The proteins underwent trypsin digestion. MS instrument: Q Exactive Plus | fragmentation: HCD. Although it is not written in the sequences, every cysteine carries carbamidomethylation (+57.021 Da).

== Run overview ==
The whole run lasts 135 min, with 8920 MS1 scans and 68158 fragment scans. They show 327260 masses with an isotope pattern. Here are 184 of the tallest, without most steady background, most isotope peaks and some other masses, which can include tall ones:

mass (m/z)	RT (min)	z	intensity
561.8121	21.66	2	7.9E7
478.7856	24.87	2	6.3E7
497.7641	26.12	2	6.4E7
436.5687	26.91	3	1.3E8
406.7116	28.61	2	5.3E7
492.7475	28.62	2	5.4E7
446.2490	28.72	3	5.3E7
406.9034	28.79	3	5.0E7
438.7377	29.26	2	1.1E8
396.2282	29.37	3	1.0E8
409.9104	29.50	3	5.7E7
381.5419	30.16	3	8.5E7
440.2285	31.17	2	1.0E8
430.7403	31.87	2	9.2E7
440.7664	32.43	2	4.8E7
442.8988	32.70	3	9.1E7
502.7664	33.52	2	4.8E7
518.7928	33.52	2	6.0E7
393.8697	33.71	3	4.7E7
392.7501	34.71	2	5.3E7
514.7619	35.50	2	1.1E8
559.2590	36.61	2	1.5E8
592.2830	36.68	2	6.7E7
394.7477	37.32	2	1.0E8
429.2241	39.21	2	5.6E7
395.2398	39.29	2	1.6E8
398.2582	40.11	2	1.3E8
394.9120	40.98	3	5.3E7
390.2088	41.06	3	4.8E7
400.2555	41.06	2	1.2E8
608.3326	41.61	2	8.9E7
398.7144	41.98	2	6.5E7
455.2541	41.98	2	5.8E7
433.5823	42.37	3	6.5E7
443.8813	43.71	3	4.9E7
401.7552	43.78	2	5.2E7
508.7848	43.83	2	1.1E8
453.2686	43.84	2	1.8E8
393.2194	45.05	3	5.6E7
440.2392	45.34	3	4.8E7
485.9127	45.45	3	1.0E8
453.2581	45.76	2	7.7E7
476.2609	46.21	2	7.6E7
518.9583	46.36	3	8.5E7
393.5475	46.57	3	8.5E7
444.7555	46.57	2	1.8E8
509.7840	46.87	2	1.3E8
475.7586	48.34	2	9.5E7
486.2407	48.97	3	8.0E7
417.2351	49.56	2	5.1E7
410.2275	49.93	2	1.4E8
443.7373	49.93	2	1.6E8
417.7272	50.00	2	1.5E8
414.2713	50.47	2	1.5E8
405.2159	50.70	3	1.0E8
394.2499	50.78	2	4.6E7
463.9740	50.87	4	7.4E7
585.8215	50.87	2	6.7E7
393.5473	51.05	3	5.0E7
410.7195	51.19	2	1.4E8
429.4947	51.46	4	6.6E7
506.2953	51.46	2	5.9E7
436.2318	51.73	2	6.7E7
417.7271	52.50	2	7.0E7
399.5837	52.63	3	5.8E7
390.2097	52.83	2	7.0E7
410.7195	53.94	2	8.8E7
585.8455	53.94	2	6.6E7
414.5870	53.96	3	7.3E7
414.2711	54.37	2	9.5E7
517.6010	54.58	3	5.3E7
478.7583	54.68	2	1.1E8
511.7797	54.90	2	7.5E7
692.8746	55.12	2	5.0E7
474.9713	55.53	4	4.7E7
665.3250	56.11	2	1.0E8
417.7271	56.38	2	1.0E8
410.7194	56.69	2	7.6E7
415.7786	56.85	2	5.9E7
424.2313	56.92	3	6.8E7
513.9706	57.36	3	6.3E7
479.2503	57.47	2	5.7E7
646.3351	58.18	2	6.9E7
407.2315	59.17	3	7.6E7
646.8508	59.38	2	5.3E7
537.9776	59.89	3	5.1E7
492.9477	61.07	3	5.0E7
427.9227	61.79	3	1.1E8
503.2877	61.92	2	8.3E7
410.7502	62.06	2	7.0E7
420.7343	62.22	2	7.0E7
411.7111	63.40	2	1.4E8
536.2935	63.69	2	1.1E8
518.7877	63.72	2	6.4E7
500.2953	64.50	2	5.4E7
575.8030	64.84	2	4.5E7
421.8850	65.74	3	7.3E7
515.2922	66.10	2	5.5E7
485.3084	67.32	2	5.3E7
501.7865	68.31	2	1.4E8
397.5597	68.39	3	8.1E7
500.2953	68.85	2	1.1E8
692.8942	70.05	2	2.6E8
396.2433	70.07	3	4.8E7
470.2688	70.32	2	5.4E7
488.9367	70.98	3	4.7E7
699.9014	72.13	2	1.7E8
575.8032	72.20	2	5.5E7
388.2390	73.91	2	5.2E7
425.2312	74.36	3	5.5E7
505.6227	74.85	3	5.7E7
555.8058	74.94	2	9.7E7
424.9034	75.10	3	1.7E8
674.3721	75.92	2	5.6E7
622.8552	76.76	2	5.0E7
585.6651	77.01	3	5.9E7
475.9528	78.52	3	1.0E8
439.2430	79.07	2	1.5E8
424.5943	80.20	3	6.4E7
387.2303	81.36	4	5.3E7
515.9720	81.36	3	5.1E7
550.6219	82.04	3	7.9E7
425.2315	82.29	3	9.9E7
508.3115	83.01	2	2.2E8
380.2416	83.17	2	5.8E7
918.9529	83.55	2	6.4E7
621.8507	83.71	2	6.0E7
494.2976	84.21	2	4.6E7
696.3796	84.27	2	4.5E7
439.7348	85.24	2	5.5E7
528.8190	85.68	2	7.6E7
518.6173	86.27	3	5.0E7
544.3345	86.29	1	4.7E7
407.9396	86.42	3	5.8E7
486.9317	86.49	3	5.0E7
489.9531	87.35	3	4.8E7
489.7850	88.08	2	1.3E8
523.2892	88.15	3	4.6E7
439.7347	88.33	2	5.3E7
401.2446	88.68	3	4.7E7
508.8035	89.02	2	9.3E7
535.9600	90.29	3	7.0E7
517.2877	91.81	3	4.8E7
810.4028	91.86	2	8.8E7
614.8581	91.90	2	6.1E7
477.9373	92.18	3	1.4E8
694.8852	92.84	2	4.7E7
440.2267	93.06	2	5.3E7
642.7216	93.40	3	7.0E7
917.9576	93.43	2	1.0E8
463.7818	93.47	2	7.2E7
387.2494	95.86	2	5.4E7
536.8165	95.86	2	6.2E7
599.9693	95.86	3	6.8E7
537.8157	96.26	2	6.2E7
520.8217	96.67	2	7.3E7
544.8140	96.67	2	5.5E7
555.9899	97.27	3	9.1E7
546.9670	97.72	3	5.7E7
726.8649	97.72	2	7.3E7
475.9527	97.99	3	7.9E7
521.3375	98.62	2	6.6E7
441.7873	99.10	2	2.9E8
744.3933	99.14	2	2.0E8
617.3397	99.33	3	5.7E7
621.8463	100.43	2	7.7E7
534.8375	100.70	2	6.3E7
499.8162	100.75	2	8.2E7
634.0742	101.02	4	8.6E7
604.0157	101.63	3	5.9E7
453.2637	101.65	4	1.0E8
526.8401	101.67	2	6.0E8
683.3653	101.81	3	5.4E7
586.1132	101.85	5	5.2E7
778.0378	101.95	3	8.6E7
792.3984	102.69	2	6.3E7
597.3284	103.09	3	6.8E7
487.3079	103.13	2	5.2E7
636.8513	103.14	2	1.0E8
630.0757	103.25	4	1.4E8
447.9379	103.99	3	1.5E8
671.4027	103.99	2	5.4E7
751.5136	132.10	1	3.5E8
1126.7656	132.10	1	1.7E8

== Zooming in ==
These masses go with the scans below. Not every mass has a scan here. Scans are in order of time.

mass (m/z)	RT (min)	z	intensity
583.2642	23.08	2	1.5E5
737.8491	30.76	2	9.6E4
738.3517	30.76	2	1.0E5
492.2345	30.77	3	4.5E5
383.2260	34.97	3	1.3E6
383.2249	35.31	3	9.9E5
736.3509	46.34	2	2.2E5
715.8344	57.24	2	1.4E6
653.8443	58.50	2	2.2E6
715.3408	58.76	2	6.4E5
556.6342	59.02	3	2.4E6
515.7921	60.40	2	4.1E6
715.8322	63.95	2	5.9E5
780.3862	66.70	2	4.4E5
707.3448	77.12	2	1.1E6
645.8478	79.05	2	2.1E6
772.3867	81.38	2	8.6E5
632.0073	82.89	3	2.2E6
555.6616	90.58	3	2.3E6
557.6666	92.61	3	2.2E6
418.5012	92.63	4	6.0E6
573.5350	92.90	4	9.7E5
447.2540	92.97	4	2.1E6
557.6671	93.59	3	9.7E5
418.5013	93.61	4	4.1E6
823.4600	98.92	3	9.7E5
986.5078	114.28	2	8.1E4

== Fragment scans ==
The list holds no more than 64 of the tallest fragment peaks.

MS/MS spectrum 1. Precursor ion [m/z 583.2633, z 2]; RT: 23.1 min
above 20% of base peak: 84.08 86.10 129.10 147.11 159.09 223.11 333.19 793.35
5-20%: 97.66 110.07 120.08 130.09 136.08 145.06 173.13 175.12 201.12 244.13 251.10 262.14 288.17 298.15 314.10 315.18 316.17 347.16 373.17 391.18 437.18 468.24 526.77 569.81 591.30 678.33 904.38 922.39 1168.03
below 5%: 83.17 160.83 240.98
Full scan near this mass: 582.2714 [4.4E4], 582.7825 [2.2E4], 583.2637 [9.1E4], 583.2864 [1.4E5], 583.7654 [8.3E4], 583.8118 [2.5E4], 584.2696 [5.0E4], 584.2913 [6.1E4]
Interpretation: SGVEN(+0.98)SSLEDK - 99%
Labelled peaks: 147.11 -> y1; 262.14 -> y2; 391.18 -> y3; 591.30 -> y5; 678.33 -> y6; 793.35 -> y7; 922.39 -> y8; 145.06 -> b2; 244.13 -> b3; 373.17 -> b4; 904.38 -> b9; 129.10 -> y1-H2O; 130.09 -> y1-NH3; 84.08 -> imm(K-NH3); 86.10 -> imm(L/I)

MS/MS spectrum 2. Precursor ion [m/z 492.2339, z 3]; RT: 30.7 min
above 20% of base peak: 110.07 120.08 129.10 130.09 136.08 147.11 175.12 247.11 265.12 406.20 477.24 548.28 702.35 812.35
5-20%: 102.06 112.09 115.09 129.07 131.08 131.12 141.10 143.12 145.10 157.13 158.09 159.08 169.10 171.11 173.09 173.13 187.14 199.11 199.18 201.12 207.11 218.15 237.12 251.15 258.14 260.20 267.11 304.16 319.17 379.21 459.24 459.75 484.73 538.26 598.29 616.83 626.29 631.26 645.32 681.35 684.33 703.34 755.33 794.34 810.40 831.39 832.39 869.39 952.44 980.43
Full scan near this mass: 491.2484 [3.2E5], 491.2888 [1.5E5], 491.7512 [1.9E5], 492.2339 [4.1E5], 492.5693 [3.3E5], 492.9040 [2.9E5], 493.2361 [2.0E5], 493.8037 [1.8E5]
Interpretation: EYTLHEGPAASGSR - 99%
Labelled peaks: 175.12 -> y1; 319.17 -> y3; 406.20 -> y4; 477.24 -> y5; 548.28 -> y6; 645.32 -> y7; 702.35 -> y8; 831.39 -> y9; 484.73 -> y10^2; 158.09 -> y1-NH3; 626.29 -> b5-H2O; 755.33 -> b6-H2O; 812.35 -> b7-H2O; 102.06 -> a1; 265.12 -> a2; 131.08 -> internal-AS-CO; 141.10 -> internal-PA-CO; 159.08 -> internal-AS; 169.10 -> internal-PA; 251.15 -> internal-LH; 267.11 -> internal-HE; 110.07 -> imm(H); 112.09 -> imm(R-NH3); 136.08 -> imm(Y)

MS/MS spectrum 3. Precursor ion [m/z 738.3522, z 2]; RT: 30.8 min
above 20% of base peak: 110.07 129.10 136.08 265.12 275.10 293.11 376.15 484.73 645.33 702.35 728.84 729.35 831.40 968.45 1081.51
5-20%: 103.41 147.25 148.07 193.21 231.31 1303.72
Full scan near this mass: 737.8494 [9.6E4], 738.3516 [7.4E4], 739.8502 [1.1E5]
Interpretation: EYTLHEGPAASGSR with an M+1 precursor - 90%
Labelled peaks: 645.33 -> y7; 702.35 -> y8; 831.40 -> y9; 968.45 -> y10; 484.73 -> y10^2; 293.11 -> b2; 275.10 -> b2-H2O; 376.15 -> b3-H2O; 265.12 -> a2; 728.84 -> p-H2O^2; 110.07 -> imm(H); 136.08 -> imm(Y)

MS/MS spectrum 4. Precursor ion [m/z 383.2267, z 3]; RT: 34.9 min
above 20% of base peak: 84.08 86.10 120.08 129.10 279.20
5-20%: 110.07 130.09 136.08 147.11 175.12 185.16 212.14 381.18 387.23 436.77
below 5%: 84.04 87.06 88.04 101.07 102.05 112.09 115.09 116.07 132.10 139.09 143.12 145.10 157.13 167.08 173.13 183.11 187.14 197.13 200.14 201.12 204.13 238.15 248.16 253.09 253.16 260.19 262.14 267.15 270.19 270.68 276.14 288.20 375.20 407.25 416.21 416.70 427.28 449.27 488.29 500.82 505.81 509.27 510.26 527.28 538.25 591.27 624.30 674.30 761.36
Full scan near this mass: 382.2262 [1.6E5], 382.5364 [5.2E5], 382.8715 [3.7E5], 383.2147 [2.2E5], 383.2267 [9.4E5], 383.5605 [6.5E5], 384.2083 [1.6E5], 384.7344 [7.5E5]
Interpretation: M(+15.99)KVTDIRIR - 95%
Labelled peaks: 175.12 -> y1; 288.20 -> y2; 279.20 -> y4^2; 387.23 -> y6^2; 436.77 -> y7^2; 500.82 -> y8^2; 276.14 -> b2; 375.20 -> b3; 591.27 -> b5; 270.19 -> y2-H2O; 427.28 -> y3-NH3; 270.68 -> y4-NH3^2; 212.14 -> b2-CH4SO; 527.28 -> b5-CH4SO; 173.13 -> internal-VT-CO; 183.11 -> internal-VT-H2O; 201.12 -> internal-VT; 84.08 -> imm(K-NH3); 86.10 -> imm(L/I); 88.04 -> imm(D); 112.09 -> imm(R-NH3)

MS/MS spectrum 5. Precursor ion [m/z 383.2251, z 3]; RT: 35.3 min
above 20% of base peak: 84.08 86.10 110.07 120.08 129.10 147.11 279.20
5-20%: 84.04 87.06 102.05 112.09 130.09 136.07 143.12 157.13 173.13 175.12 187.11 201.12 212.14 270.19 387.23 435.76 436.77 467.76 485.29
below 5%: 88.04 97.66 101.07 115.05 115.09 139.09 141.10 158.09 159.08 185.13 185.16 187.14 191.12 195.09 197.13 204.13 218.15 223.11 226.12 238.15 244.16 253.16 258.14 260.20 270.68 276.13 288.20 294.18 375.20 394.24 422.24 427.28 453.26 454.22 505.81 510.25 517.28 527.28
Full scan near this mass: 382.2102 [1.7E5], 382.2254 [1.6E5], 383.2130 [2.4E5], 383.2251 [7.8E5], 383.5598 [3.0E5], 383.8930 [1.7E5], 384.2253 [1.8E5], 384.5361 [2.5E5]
The same precursor as scan 4 and at about the same time. Recurring here: that scan's b2, b3, y1, y2, y4^2, y6^2 and y7^2.
Interpretation: M(+15.99)KVTDIRIR - 85%
Labelled peaks: 175.12 -> y1; 288.20 -> y2; 279.20 -> y4^2; 387.23 -> y6^2; 436.77 -> y7^2; 276.13 -> b2; 375.20 -> b3; 158.09 -> y1-NH3; 270.19 -> y2-H2O; 427.28 -> y3-NH3; 270.68 -> y4-NH3^2; 212.14 -> b2-CH4SO; 527.28 -> b5-CH4SO; 84.08 -> imm(K-NH3); 86.10 -> imm(L/I); 88.04 -> imm(D); 112.09 -> imm(R-NH3)

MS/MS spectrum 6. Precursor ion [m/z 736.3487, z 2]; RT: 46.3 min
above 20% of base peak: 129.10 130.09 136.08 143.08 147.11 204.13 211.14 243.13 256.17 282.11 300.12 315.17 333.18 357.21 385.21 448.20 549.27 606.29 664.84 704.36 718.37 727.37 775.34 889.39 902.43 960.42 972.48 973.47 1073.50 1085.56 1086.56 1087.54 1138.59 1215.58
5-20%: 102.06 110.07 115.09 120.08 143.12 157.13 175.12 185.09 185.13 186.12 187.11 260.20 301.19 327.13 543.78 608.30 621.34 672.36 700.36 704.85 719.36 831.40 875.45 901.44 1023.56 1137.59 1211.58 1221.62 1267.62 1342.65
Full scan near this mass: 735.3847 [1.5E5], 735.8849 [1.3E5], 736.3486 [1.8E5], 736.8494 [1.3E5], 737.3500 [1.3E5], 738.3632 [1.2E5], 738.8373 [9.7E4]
Interpretation: DPSVLANPGSEEEK - 90%
Labelled peaks: 147.11 -> y1; 775.34 -> y7; 889.39 -> y8; 960.42 -> y9; 1073.50 -> y10; 300.12 -> b3; 129.10 -> y1-H2O; 130.09 -> y1-NH3; 282.11 -> b3-H2O; 185.09 -> a2; 102.06 -> imm(E)

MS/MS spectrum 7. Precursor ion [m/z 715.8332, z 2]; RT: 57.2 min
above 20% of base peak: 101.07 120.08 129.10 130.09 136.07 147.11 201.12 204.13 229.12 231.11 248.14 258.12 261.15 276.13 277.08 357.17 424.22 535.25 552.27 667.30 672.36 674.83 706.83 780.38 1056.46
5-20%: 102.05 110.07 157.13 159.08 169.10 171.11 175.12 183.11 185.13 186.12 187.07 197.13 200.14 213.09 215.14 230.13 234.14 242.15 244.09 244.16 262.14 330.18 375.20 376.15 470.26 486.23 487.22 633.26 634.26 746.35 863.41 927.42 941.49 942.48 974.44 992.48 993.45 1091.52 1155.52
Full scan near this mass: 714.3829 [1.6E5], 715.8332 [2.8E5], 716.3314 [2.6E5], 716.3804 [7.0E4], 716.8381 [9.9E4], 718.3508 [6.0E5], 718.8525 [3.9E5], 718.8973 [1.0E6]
Interpretation: QFVEM(+15.99)IN(+0.98)QYGGK - 98%
Labelled peaks: 147.11 -> y1; 204.13 -> y2; 261.15 -> y3; 424.22 -> y4; 552.27 -> y5; 667.30 -> y6; 780.38 -> y7; 927.42 -> y8; 1056.46 -> y9; 1155.52 -> y10; 276.13 -> b2; 375.20 -> b3; 129.10 -> y1-H2O; 130.09 -> y1-NH3; 186.12 -> y2-H2O; 535.25 -> y5-NH3; 258.12 -> b2-H2O; 486.23 -> b4-H2O; 487.22 -> b4-NH3; 633.26 -> b5-H2O; 634.26 -> b5-NH3; 746.35 -> b6-H2O; 101.07 -> a1; 248.14 -> a2; 706.83 -> p-H2O^2; 201.12 -> internal-VE-CO; 229.12 -> internal-VE; 244.09 -> internal-N(+0.98)Q; 277.08 -> internal-EM(+15.99); 357.17 -> internal-IN(+0.98)Q; 376.15 -> internal-VEM(+15.99); 102.05 -> imm(E); 120.08 -> imm(F); 136.07 -> imm(Y)

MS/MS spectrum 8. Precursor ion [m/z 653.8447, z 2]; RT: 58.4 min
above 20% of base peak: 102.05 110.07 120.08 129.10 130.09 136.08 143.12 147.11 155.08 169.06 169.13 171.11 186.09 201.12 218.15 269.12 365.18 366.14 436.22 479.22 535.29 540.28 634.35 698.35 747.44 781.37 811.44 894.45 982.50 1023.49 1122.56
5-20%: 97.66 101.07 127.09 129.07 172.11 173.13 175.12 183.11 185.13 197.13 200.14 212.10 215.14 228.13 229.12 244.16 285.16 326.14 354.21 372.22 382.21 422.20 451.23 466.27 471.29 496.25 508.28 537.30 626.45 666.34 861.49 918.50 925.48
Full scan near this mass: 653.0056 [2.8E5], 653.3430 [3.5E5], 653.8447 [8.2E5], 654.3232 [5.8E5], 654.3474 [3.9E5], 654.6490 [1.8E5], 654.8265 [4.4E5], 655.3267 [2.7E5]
Interpretation: IGGPGNIYVAM(+15.99)AK - 99%
Labelled peaks: 147.11 -> y1; 218.15 -> y2; 365.18 -> y3; 436.22 -> y4; 535.29 -> y5; 698.35 -> y6; 811.44 -> y7; 925.48 -> y8; 982.50 -> y9; 540.28 -> y10^2; 171.11 -> b2; 228.13 -> b3; 382.21 -> b5; 496.25 -> b6; 129.10 -> y1-H2O; 130.09 -> y1-NH3; 201.12 -> y2-NH3; 372.22 -> y4-CH4SO; 471.29 -> y5-CH4SO; 634.35 -> y6-CH4SO; 747.44 -> y7-CH4SO; 918.50 -> y9-CH4SO; 508.28 -> y10-CH4SO^2; 479.22 -> b6-NH3; 143.12 -> a2; 200.14 -> a3; 354.21 -> a5; 127.09 -> internal-GP-CO; 155.08 -> internal-GP; 212.10 -> internal-GGP; 269.12 -> internal-PGN; 326.14 -> internal-GPGN; 136.08 -> imm(Y)
Probable co-eluting peptide: GQVELDEAGYVK [z=2] - 186.09 -> b2; 285.16 -> b3; 466.27 -> y4; 537.30 -> y5; 666.34 -> y6; 781.37 -> y7; 894.45 -> y8; 1023.49 -> y9; 1122.56 -> y10

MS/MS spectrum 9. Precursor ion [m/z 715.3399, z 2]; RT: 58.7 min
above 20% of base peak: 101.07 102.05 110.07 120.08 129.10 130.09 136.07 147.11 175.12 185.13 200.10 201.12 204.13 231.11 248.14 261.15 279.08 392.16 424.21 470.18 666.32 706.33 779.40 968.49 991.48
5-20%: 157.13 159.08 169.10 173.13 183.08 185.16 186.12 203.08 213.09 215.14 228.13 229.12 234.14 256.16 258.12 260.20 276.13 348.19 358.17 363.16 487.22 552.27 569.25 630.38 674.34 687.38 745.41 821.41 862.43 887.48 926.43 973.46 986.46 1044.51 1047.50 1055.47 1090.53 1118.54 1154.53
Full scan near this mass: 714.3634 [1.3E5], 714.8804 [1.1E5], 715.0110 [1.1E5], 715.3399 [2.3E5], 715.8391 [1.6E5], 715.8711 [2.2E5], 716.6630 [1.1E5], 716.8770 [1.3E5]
Relative to scan 7, this peptide measures about 0.99 Da lighter. Recurring here: scan 7's b2, y1, y2, y3, y4 and y5. Shifted by that mass: scan 7's y6 to 666.32, y7 to 779.40, y8 to 926.43, y9 to 1055.47.
Interpretation: QFVEM(+15.99)INQYGGK - 99%
Labelled peaks: 147.11 -> y1; 204.13 -> y2; 261.15 -> y3; 424.21 -> y4; 552.27 -> y5; 666.32 -> y6; 779.40 -> y7; 926.43 -> y8; 1055.47 -> y9; 276.13 -> b2; 129.10 -> y1-H2O; 130.09 -> y1-NH3; 186.12 -> y2-H2O; 862.43 -> y8-CH4SO; 991.48 -> y9-CH4SO; 258.12 -> b2-H2O; 358.17 -> b3-NH3; 487.22 -> b4-NH3; 101.07 -> a1; 248.14 -> a2; 706.33 -> p-H2O^2; 102.05 -> imm(E); 120.08 -> imm(F); 136.07 -> imm(Y)

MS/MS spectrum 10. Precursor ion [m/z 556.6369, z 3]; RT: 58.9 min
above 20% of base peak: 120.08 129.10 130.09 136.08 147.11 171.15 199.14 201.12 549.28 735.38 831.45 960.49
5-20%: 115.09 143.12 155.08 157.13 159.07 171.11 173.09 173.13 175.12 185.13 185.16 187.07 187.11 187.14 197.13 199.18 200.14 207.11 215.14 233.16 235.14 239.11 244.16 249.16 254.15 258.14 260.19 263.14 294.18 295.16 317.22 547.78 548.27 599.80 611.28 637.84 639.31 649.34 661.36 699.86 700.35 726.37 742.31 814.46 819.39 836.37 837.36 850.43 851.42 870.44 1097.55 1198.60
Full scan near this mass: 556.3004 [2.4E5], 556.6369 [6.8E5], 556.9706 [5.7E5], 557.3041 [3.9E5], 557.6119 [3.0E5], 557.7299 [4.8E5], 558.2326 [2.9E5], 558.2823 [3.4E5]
Interpretation: VVATVTHESAENLGLK - 99%
Labelled peaks: 147.11 -> y1; 260.19 -> y2; 317.22 -> y3; 831.45 -> y8; 960.49 -> y9; 1097.55 -> y10; 549.28 -> y10^2; 1198.60 -> y11; 599.80 -> y11^2; 649.34 -> y12^2; 699.86 -> y13^2; 735.38 -> y14^2; 199.14 -> b2; 129.10 -> y1-H2O; 130.09 -> y1-NH3; 611.28 -> b12-NH3^2; 171.15 -> a2

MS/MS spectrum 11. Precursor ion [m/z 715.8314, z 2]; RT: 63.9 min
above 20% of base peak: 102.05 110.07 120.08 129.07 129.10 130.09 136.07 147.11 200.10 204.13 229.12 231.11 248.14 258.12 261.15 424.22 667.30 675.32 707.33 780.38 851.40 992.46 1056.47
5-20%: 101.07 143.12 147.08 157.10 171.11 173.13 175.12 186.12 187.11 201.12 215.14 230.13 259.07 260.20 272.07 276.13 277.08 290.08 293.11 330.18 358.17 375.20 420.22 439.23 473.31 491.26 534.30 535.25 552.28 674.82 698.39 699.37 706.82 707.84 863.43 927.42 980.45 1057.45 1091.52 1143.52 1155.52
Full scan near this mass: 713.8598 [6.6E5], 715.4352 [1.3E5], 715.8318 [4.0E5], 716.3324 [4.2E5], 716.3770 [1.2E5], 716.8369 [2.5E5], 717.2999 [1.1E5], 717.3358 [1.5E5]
Same precursor as scan 7, but 7 min later. Recurring here: that scan's y3, y4, y5, y6, y7, y8, y9 and y10.
Interpretation: QFVEM(+15.99)IN(+0.98)QYGGK - 95%
Labelled peaks: 147.11 -> y1; 204.13 -> y2; 261.15 -> y3; 424.22 -> y4; 552.28 -> y5; 667.30 -> y6; 780.38 -> y7; 927.42 -> y8; 1056.47 -> y9; 1155.52 -> y10; 276.13 -> b2; 375.20 -> b3; 129.10 -> y1-H2O; 130.09 -> y1-NH3; 186.12 -> y2-H2O; 187.11 -> y2-NH3; 535.25 -> y5-NH3; 992.46 -> y9-CH4SO; 1091.52 -> y10-CH4SO; 258.12 -> b2-H2O; 358.17 -> b3-NH3; 101.07 -> a1; 248.14 -> a2; 706.82 -> p-H2O^2; 201.12 -> internal-VE-CO; 229.12 -> internal-VE; 259.07 -> internal-EM(+15.99)-H2O; 277.08 -> internal-EM(+15.99); 102.05 -> imm(E); 120.08 -> imm(F); 136.07 -> imm(Y); 707.33 -> p-H2O^2+i

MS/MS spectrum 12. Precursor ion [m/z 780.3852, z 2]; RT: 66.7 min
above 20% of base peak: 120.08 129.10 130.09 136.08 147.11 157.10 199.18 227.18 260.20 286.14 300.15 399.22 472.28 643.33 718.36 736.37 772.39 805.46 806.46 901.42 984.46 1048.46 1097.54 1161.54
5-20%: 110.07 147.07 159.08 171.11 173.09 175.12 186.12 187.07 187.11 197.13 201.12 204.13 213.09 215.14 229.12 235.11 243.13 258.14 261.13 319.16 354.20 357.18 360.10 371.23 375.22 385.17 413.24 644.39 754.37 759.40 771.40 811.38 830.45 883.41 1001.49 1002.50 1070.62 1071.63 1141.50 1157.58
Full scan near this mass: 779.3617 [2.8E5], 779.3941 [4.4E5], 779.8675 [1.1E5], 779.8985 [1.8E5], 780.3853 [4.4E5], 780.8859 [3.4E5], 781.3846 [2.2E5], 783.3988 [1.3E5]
Interpretation: VGELIM(+15.99)EEGNPDLK - 99%
Labelled peaks: 147.11 -> y1; 260.20 -> y2; 375.22 -> y3; 472.28 -> y4; 643.33 -> y6; 772.39 -> y7; 901.42 -> y8; 1048.46 -> y9; 1161.54 -> y10; 157.10 -> b2; 286.14 -> b3; 399.22 -> b4; 130.09 -> y1-NH3; 754.37 -> y7-H2O; 883.41 -> y8-H2O; 984.46 -> y9-CH4SO; 1097.54 -> y10-CH4SO; 129.10 -> a2; 258.14 -> a3; 371.23 -> a4; 159.08 -> internal-GE-CO; 187.07 -> internal-GE; 199.18 -> internal-LI-CO; 201.12 -> internal-DL-CO; 213.09 -> internal-PD; 215.14 -> internal-EL-CO; 227.18 -> internal-LI; 229.12 -> internal-DL; 243.13 -> internal-EL; 261.13 -> internal-IM(+15.99); 300.15 -> internal-GEL; 413.24 -> internal-GELI

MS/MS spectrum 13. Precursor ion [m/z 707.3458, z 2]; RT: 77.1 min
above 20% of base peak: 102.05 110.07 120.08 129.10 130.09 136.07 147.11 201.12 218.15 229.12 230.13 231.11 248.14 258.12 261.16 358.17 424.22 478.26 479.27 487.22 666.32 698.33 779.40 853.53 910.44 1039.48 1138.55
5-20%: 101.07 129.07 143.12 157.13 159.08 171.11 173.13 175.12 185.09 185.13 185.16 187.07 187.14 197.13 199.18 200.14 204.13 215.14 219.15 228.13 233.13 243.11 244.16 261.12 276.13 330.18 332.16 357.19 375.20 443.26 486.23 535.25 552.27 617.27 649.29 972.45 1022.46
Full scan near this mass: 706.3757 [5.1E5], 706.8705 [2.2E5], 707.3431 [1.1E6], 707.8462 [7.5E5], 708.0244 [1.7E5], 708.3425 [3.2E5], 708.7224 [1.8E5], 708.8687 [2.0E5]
Against scan 9, this peptide measures about 15.99 Da lighter. Shared peaks include that scan's b2, y1, y2, y3, y4, y5, y6 and y7. Shifted by that mass: scan 9's y8 to 910.44, y9 to 1039.48.
Interpretation: QFVEMINQYGGK - 99%
Labelled peaks: 147.11 -> y1; 204.13 -> y2; 261.16 -> y3; 424.22 -> y4; 552.27 -> y5; 666.32 -> y6; 779.40 -> y7; 910.44 -> y8; 1039.48 -> y9; 1138.55 -> y10; 276.13 -> b2; 375.20 -> b3; 129.10 -> y1-H2O; 130.09 -> y1-NH3; 535.25 -> y5-NH3; 649.29 -> y6-NH3; 1022.46 -> y9-NH3; 258.12 -> b2-H2O; 357.19 -> b3-H2O; 358.17 -> b3-NH3; 486.23 -> b4-H2O; 487.22 -> b4-NH3; 617.27 -> b5-H2O; 972.45 -> b8-H2O; 101.07 -> a1; 248.14 -> a2; 698.33 -> p-H2O^2; 200.14 -> internal-IN-CO; 201.12 -> internal-VE-CO; 228.13 -> internal-IN; 229.12 -> internal-VE; 243.11 -> internal-NQ; 102.05 -> imm(E); 120.08 -> imm(F); 136.07 -> imm(Y)

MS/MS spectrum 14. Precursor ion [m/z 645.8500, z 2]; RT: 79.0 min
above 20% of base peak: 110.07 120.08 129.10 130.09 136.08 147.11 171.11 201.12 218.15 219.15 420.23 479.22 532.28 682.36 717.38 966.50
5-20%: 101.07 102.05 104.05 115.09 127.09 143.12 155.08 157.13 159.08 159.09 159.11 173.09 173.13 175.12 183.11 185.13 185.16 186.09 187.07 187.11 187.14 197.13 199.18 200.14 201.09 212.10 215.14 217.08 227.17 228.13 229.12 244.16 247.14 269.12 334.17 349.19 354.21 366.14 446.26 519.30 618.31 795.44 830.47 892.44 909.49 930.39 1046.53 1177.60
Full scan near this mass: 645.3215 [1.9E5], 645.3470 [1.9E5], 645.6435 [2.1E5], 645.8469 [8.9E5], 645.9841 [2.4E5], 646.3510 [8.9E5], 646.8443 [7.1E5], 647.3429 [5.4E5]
Compared with scan 8, the neutral mass is about 15.99 Da lighter. Shared peaks include scan 8's b2, b3, y1 and y2. Moved by the same mass: that scan's y3 to 349.19, y4 to 420.23, y5 to 519.30, y6 to 682.36, y7 to 795.44.
Interpretation: IGGPGNIYVAMAK - 99%
Labelled peaks: 147.11 -> y1; 218.15 -> y2; 349.19 -> y3; 420.23 -> y4; 519.30 -> y5; 682.36 -> y6; 795.44 -> y7; 909.49 -> y8; 966.50 -> y9; 532.28 -> y10^2; 1177.60 -> y12; 171.11 -> b2; 228.13 -> b3; 129.10 -> y1-H2O; 130.09 -> y1-NH3; 201.12 -> y2-NH3; 1046.53 -> y10-NH3; 479.22 -> b6-NH3; 143.12 -> a2; 200.14 -> a3; 127.09 -> internal-GP-CO; 155.08 -> internal-GP; 212.10 -> internal-GGP; 269.12 -> internal-PGN; 334.17 -> internal-YVA; 104.05 -> imm(M); 136.08 -> imm(Y)

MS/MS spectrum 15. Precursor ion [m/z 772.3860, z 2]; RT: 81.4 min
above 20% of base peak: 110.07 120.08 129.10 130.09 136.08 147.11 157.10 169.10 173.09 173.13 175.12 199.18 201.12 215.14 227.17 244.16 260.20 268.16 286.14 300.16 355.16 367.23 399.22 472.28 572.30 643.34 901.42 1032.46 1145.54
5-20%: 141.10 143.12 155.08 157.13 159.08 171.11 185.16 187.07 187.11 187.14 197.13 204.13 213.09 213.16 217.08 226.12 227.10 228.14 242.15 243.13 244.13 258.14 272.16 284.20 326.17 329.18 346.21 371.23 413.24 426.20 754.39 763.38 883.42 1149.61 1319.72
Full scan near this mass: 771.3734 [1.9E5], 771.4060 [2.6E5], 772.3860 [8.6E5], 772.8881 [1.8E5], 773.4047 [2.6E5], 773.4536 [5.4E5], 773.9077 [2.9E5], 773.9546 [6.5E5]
Compared with scan 12, the neutral mass is about 16.00 Da lighter. The peaks in common include scan 12's b2, b3, b4, y1, y2 and y4. Moved by the same mass: scan 12's y9 to 1032.46, y10 to 1145.54.
Interpretation: VGELIMEEGNPDLK - 99%
Labelled peaks: 147.11 -> y1; 260.20 -> y2; 472.28 -> y4; 1032.46 -> y9; 1145.54 -> y10; 157.10 -> b2; 286.14 -> b3; 399.22 -> b4; 643.34 -> b6; 901.42 -> b8; 130.09 -> y1-NH3; 883.42 -> b8-H2O; 129.10 -> a2; 258.14 -> a3; 371.23 -> a4; 763.38 -> p-H2O^2; 300.16 -> internal-GEL; 326.17 -> internal-PDL; 413.24 -> internal-GELI

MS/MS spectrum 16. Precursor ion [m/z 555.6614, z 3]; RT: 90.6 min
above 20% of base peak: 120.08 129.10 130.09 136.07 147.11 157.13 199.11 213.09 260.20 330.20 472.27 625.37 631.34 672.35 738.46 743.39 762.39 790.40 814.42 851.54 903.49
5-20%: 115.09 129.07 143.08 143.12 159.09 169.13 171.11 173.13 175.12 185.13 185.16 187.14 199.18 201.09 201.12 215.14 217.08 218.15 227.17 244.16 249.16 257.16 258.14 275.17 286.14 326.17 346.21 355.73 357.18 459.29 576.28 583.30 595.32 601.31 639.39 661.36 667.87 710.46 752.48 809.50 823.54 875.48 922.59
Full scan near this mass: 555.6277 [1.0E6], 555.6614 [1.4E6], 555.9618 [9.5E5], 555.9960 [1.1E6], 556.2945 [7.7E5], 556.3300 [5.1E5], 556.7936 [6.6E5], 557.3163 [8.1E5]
Interpretation: VQRAVALLAAAEPDLK - 99%
Labelled peaks: 147.11 -> y1; 260.20 -> y2; 472.27 -> y4; 601.31 -> y5; 672.35 -> y6; 743.39 -> y7; 814.42 -> y8; 625.37 -> b6; 738.46 -> b7; 851.54 -> b8; 129.10 -> y1-H2O; 130.09 -> y1-NH3; 583.30 -> y5-H2O; 710.46 -> a7; 823.54 -> a8; 326.17 -> internal-PDL

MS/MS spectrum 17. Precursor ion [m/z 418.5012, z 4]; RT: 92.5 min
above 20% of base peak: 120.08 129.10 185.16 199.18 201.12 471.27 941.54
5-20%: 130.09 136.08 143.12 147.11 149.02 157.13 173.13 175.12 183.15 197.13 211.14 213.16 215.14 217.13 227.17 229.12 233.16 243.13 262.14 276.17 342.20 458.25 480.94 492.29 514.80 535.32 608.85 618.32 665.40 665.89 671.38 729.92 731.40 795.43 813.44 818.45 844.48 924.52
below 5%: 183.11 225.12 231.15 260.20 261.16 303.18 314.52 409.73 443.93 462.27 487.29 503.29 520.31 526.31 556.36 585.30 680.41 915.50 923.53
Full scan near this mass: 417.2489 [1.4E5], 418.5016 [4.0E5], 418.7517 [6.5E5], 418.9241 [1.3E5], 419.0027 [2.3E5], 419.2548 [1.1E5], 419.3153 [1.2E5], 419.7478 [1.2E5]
Interpretation: IVELFKPLIAREDK - 99%
Labelled peaks: 147.11 -> y1; 262.14 -> y2; 618.32 -> y5; 731.40 -> y6; 844.48 -> y7; 941.54 -> y8; 471.27 -> y8^2; 314.52 -> y8^3; 535.32 -> y9^2; 608.85 -> y10^2; 665.40 -> y11^2; 443.93 -> y11^3; 729.92 -> y12^2; 213.16 -> b2; 342.20 -> b3; 129.10 -> y1-H2O; 130.09 -> y1-NH3; 923.53 -> y8-H2O; 462.27 -> y8-H2O^2; 526.31 -> y9-H2O^2; 185.16 -> a2; 183.15 -> internal-PL-CO; 199.18 -> internal-LI-CO; 201.12 -> internal-VE-CO; 211.14 -> internal-PL; 215.14 -> internal-EL-CO; 225.12 -> internal-EL-H2O; 227.17 -> internal-LI; 229.12 -> internal-VE; 233.16 -> internal-LF-CO; 243.13 -> internal-EL; 261.16 -> internal-LF; 276.17 -> internal-FK; 680.41 -> internal-PLIARE; 120.08 -> imm(F)

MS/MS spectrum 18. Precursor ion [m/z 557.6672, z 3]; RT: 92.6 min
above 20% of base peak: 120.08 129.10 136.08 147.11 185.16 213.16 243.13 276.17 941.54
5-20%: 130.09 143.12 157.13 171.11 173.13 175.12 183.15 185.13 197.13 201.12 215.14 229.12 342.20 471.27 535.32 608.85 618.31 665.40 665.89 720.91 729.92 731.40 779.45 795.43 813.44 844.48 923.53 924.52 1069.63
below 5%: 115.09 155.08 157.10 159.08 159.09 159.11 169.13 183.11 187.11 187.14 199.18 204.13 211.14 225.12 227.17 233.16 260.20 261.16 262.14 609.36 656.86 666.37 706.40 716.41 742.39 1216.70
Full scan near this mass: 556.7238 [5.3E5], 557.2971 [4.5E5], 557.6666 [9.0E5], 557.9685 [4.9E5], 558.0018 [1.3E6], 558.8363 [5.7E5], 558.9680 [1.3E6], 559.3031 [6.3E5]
Same neutral mass as scan 17, in a different charge state and at about the same time. The peaks in common include scan 17's y6, y7, y8, y8^2, y9^2, y10^2, y11^2 and y12^2.
Interpretation: IVELFKPLIAREDK - 99%
Labelled peaks: 147.11 -> y1; 262.14 -> y2; 618.31 -> y5; 731.40 -> y6; 844.48 -> y7; 941.54 -> y8; 471.27 -> y8^2; 1069.63 -> y9; 535.32 -> y9^2; 1216.70 -> y10; 608.85 -> y10^2; 665.40 -> y11^2; 729.92 -> y12^2; 779.45 -> y13^2; 213.16 -> b2; 342.20 -> b3; 129.10 -> y1-H2O; 130.09 -> y1-NH3; 923.53 -> y8-H2O; 924.52 -> y8-NH3; 720.91 -> y12-H2O^2; 185.16 -> a2; 157.13 -> internal-IA-CO; 183.15 -> internal-PL-CO; 185.13 -> internal-IA; 199.18 -> internal-LI-CO; 201.12 -> internal-VE-CO; 211.14 -> internal-PL; 215.14 -> internal-EL-CO; 225.12 -> internal-EL-H2O; 227.17 -> internal-LI; 229.12 -> internal-VE; 233.16 -> internal-LF-CO; 243.13 -> internal-EL; 261.16 -> internal-LF; 276.17 -> internal-FK; 120.08 -> imm(F)

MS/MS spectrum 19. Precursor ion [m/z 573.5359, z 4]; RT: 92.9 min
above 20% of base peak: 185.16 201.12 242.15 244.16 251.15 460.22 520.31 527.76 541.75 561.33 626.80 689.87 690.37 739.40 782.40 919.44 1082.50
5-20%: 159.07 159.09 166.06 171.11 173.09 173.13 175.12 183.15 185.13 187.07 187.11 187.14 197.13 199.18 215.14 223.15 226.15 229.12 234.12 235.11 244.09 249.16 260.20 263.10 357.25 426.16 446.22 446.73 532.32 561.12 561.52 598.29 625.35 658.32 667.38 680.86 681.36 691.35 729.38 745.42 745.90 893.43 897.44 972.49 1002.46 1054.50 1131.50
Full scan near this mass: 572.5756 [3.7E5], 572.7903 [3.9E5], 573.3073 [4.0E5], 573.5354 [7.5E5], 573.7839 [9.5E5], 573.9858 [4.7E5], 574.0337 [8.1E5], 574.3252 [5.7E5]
Interpretation: LHYDRAYYIGEQDFYLPK - 99%
Labelled peaks: 244.16 -> y2; 357.25 -> y3; 520.31 -> y4; 667.38 -> y5; 782.40 -> y6; 251.15 -> b2; 229.12 -> b5^3; 919.44 -> b7; 460.22 -> b7^2; 1082.50 -> b8; 541.75 -> b8^2; 598.29 -> b9^2; 626.80 -> b10^2; 226.15 -> y2-H2O; 893.43 -> y7-NH3; 446.73 -> y7-H2O^2; 223.15 -> a2; 1054.50 -> a8; 426.16 -> internal-DFY

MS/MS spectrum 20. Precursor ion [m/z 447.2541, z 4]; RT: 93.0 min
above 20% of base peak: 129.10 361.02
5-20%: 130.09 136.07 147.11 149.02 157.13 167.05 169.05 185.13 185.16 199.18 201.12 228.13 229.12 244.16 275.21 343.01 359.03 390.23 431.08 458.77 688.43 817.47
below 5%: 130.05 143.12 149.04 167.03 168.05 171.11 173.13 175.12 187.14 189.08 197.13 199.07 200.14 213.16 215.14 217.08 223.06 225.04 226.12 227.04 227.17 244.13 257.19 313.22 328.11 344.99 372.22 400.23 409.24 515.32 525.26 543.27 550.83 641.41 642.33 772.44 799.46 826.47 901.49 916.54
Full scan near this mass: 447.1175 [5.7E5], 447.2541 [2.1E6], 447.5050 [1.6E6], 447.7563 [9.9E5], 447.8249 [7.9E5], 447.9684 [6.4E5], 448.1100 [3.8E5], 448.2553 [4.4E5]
Interpretation: GGLIDTEALVEGLKDKK - 99%
Labelled peaks: 147.11 -> y1; 275.21 -> y2; 390.23 -> y3; 688.43 -> y6; 817.47 -> y7; 409.24 -> y7^2; 916.54 -> y8; 458.77 -> y8^2; 515.32 -> y9^2; 550.83 -> y10^2; 228.13 -> b3; 129.10 -> y1-H2O; 130.09 -> y1-NH3; 257.19 -> y2-H2O; 372.22 -> y3-H2O; 799.46 -> y7-H2O; 400.23 -> y7-H2O^2; 200.14 -> a3

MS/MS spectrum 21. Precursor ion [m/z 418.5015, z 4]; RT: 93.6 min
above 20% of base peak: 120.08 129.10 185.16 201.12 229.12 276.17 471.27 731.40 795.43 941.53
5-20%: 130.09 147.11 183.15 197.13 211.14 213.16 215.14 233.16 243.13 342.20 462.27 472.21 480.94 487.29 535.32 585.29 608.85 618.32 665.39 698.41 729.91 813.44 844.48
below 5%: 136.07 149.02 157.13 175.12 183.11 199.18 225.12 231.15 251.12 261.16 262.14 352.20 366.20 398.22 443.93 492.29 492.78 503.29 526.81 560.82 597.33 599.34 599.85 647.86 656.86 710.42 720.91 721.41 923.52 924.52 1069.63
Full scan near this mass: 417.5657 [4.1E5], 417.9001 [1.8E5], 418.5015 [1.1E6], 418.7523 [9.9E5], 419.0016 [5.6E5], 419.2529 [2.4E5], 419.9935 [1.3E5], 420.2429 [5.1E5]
Same precursor as scan 17. Recurring here: that scan's y7, y8, y8^2, y9^2, y10^2, y11^2, y11^3 and y12^2.
Interpretation: IVELFKPLIAREDK - 99%
Labelled peaks: 147.11 -> y1; 262.14 -> y2; 618.32 -> y5; 731.40 -> y6; 366.20 -> y6^2; 844.48 -> y7; 941.53 -> y8; 471.27 -> y8^2; 1069.63 -> y9; 535.32 -> y9^2; 608.85 -> y10^2; 665.39 -> y11^2; 443.93 -> y11^3; 729.91 -> y12^2; 213.16 -> b2; 342.20 -> b3; 129.10 -> y1-H2O; 130.09 -> y1-NH3; 923.52 -> y8-H2O; 462.27 -> y8-H2O^2; 526.81 -> y9-NH3^2; 599.85 -> y10-H2O^2; 720.91 -> y12-H2O^2; 721.41 -> y12-NH3^2; 185.16 -> a2; 183.15 -> internal-PL-CO; 201.12 -> internal-VE-CO; 211.14 -> internal-PL; 215.14 -> internal-EL-CO; 225.12 -> internal-EL-H2O; 229.12 -> internal-VE; 233.16 -> internal-LF-CO; 243.13 -> internal-EL; 261.16 -> internal-LF; 276.17 -> internal-FK; 472.21 -> internal-ARED; 120.08 -> imm(F)

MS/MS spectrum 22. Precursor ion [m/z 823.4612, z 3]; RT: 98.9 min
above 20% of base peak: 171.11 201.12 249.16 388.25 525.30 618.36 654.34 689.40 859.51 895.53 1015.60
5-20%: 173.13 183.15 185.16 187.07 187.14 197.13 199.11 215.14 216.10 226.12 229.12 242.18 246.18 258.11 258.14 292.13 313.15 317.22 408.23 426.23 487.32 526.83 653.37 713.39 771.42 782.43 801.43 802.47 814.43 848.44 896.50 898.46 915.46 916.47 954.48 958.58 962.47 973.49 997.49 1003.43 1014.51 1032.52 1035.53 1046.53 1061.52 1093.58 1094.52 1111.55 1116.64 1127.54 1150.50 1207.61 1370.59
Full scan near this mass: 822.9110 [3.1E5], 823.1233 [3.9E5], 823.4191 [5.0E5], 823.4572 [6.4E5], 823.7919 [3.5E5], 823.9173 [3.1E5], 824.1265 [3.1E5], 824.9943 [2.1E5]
Interpretation: LKPGGTIVEPTSGNTGVGLAMVAAVK with an M+1 precursor - 90%
Labelled peaks: 246.18 -> y2; 317.22 -> y3; 388.25 -> y4; 487.32 -> y5; 618.36 -> y6; 689.40 -> y7; 859.51 -> y9; 958.58 -> y10; 1015.60 -> y11; 1116.64 -> y12; 242.18 -> b2; 895.53 -> b9; 258.14 -> internal-TGV; 313.15 -> internal-PGGT; 426.23 -> internal-PGGTI; 525.30 -> internal-PGGTIV

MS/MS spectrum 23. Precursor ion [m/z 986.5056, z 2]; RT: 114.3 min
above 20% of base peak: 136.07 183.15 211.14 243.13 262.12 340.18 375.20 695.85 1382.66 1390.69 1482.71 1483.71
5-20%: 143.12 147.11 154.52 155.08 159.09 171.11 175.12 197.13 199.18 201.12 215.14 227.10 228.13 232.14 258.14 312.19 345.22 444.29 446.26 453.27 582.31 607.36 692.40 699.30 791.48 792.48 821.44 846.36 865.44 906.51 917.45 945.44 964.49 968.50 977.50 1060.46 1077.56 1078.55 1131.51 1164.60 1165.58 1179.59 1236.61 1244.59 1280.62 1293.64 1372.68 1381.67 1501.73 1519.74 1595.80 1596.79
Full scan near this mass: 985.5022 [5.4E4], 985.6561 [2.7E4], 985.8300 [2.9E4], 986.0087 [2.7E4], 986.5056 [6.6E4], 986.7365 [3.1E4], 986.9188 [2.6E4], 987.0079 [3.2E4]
Interpretation: LEPLEPGGPNFEFVDAIK - 99%
Labelled peaks: 147.11 -> y1; 446.26 -> y4; 692.40 -> y6; 821.44 -> y7; 968.50 -> y8; 1179.59 -> y10; 1236.61 -> y11; 1293.64 -> y12; 1390.69 -> y13; 695.85 -> y13^2; 1519.74 -> y14; 865.44 -> y16^2; 243.13 -> b2; 340.18 -> b3; 453.27 -> b4; 582.31 -> b5; 1280.62 -> b12; 1372.68 -> y13-H2O; 1501.73 -> y14-H2O; 215.14 -> a2; 312.19 -> a3; 977.50 -> p-H2O^2

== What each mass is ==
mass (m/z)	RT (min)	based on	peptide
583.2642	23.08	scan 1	SGVEN(+0.98)SSLEDK
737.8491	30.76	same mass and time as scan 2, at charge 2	EYTLHEGPAASGSR
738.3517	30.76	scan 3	EYTLHEGPAASGSR with an M+1 precursor
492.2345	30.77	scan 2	EYTLHEGPAASGSR
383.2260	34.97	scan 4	M(+15.99)KVTDIRIR
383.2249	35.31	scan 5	M(+15.99)KVTDIRIR
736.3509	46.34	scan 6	DPSVLANPGSEEEK
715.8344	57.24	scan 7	QFVEM(+15.99)IN(+0.98)QYGGK
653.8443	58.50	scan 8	IGGPGNIYVAM(+15.99)AK
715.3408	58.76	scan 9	QFVEM(+15.99)INQYGGK
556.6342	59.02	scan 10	VVATVTHESAENLGLK
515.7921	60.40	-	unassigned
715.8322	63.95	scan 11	QFVEM(+15.99)IN(+0.98)QYGGK
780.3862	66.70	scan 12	VGELIM(+15.99)EEGNPDLK
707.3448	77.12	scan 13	QFVEMINQYGGK
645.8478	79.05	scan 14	IGGPGNIYVAMAK
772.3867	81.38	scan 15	VGELIMEEGNPDLK
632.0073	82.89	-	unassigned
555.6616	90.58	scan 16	VQRAVALLAAAEPDLK
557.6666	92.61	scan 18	IVELFKPLIAREDK
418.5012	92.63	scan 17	IVELFKPLIAREDK
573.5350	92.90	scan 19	LHYDRAYYIGEQDFYLPK
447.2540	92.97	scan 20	GGLIDTEALVEGLKDKK
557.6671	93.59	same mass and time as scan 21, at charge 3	IVELFKPLIAREDK
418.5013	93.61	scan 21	IVELFKPLIAREDK
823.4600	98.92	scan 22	LKPGGTIVEPTSGNTGVGLAMVAAVK with an M+1 precursor
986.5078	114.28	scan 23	LEPLEPGGPNFEFVDAIK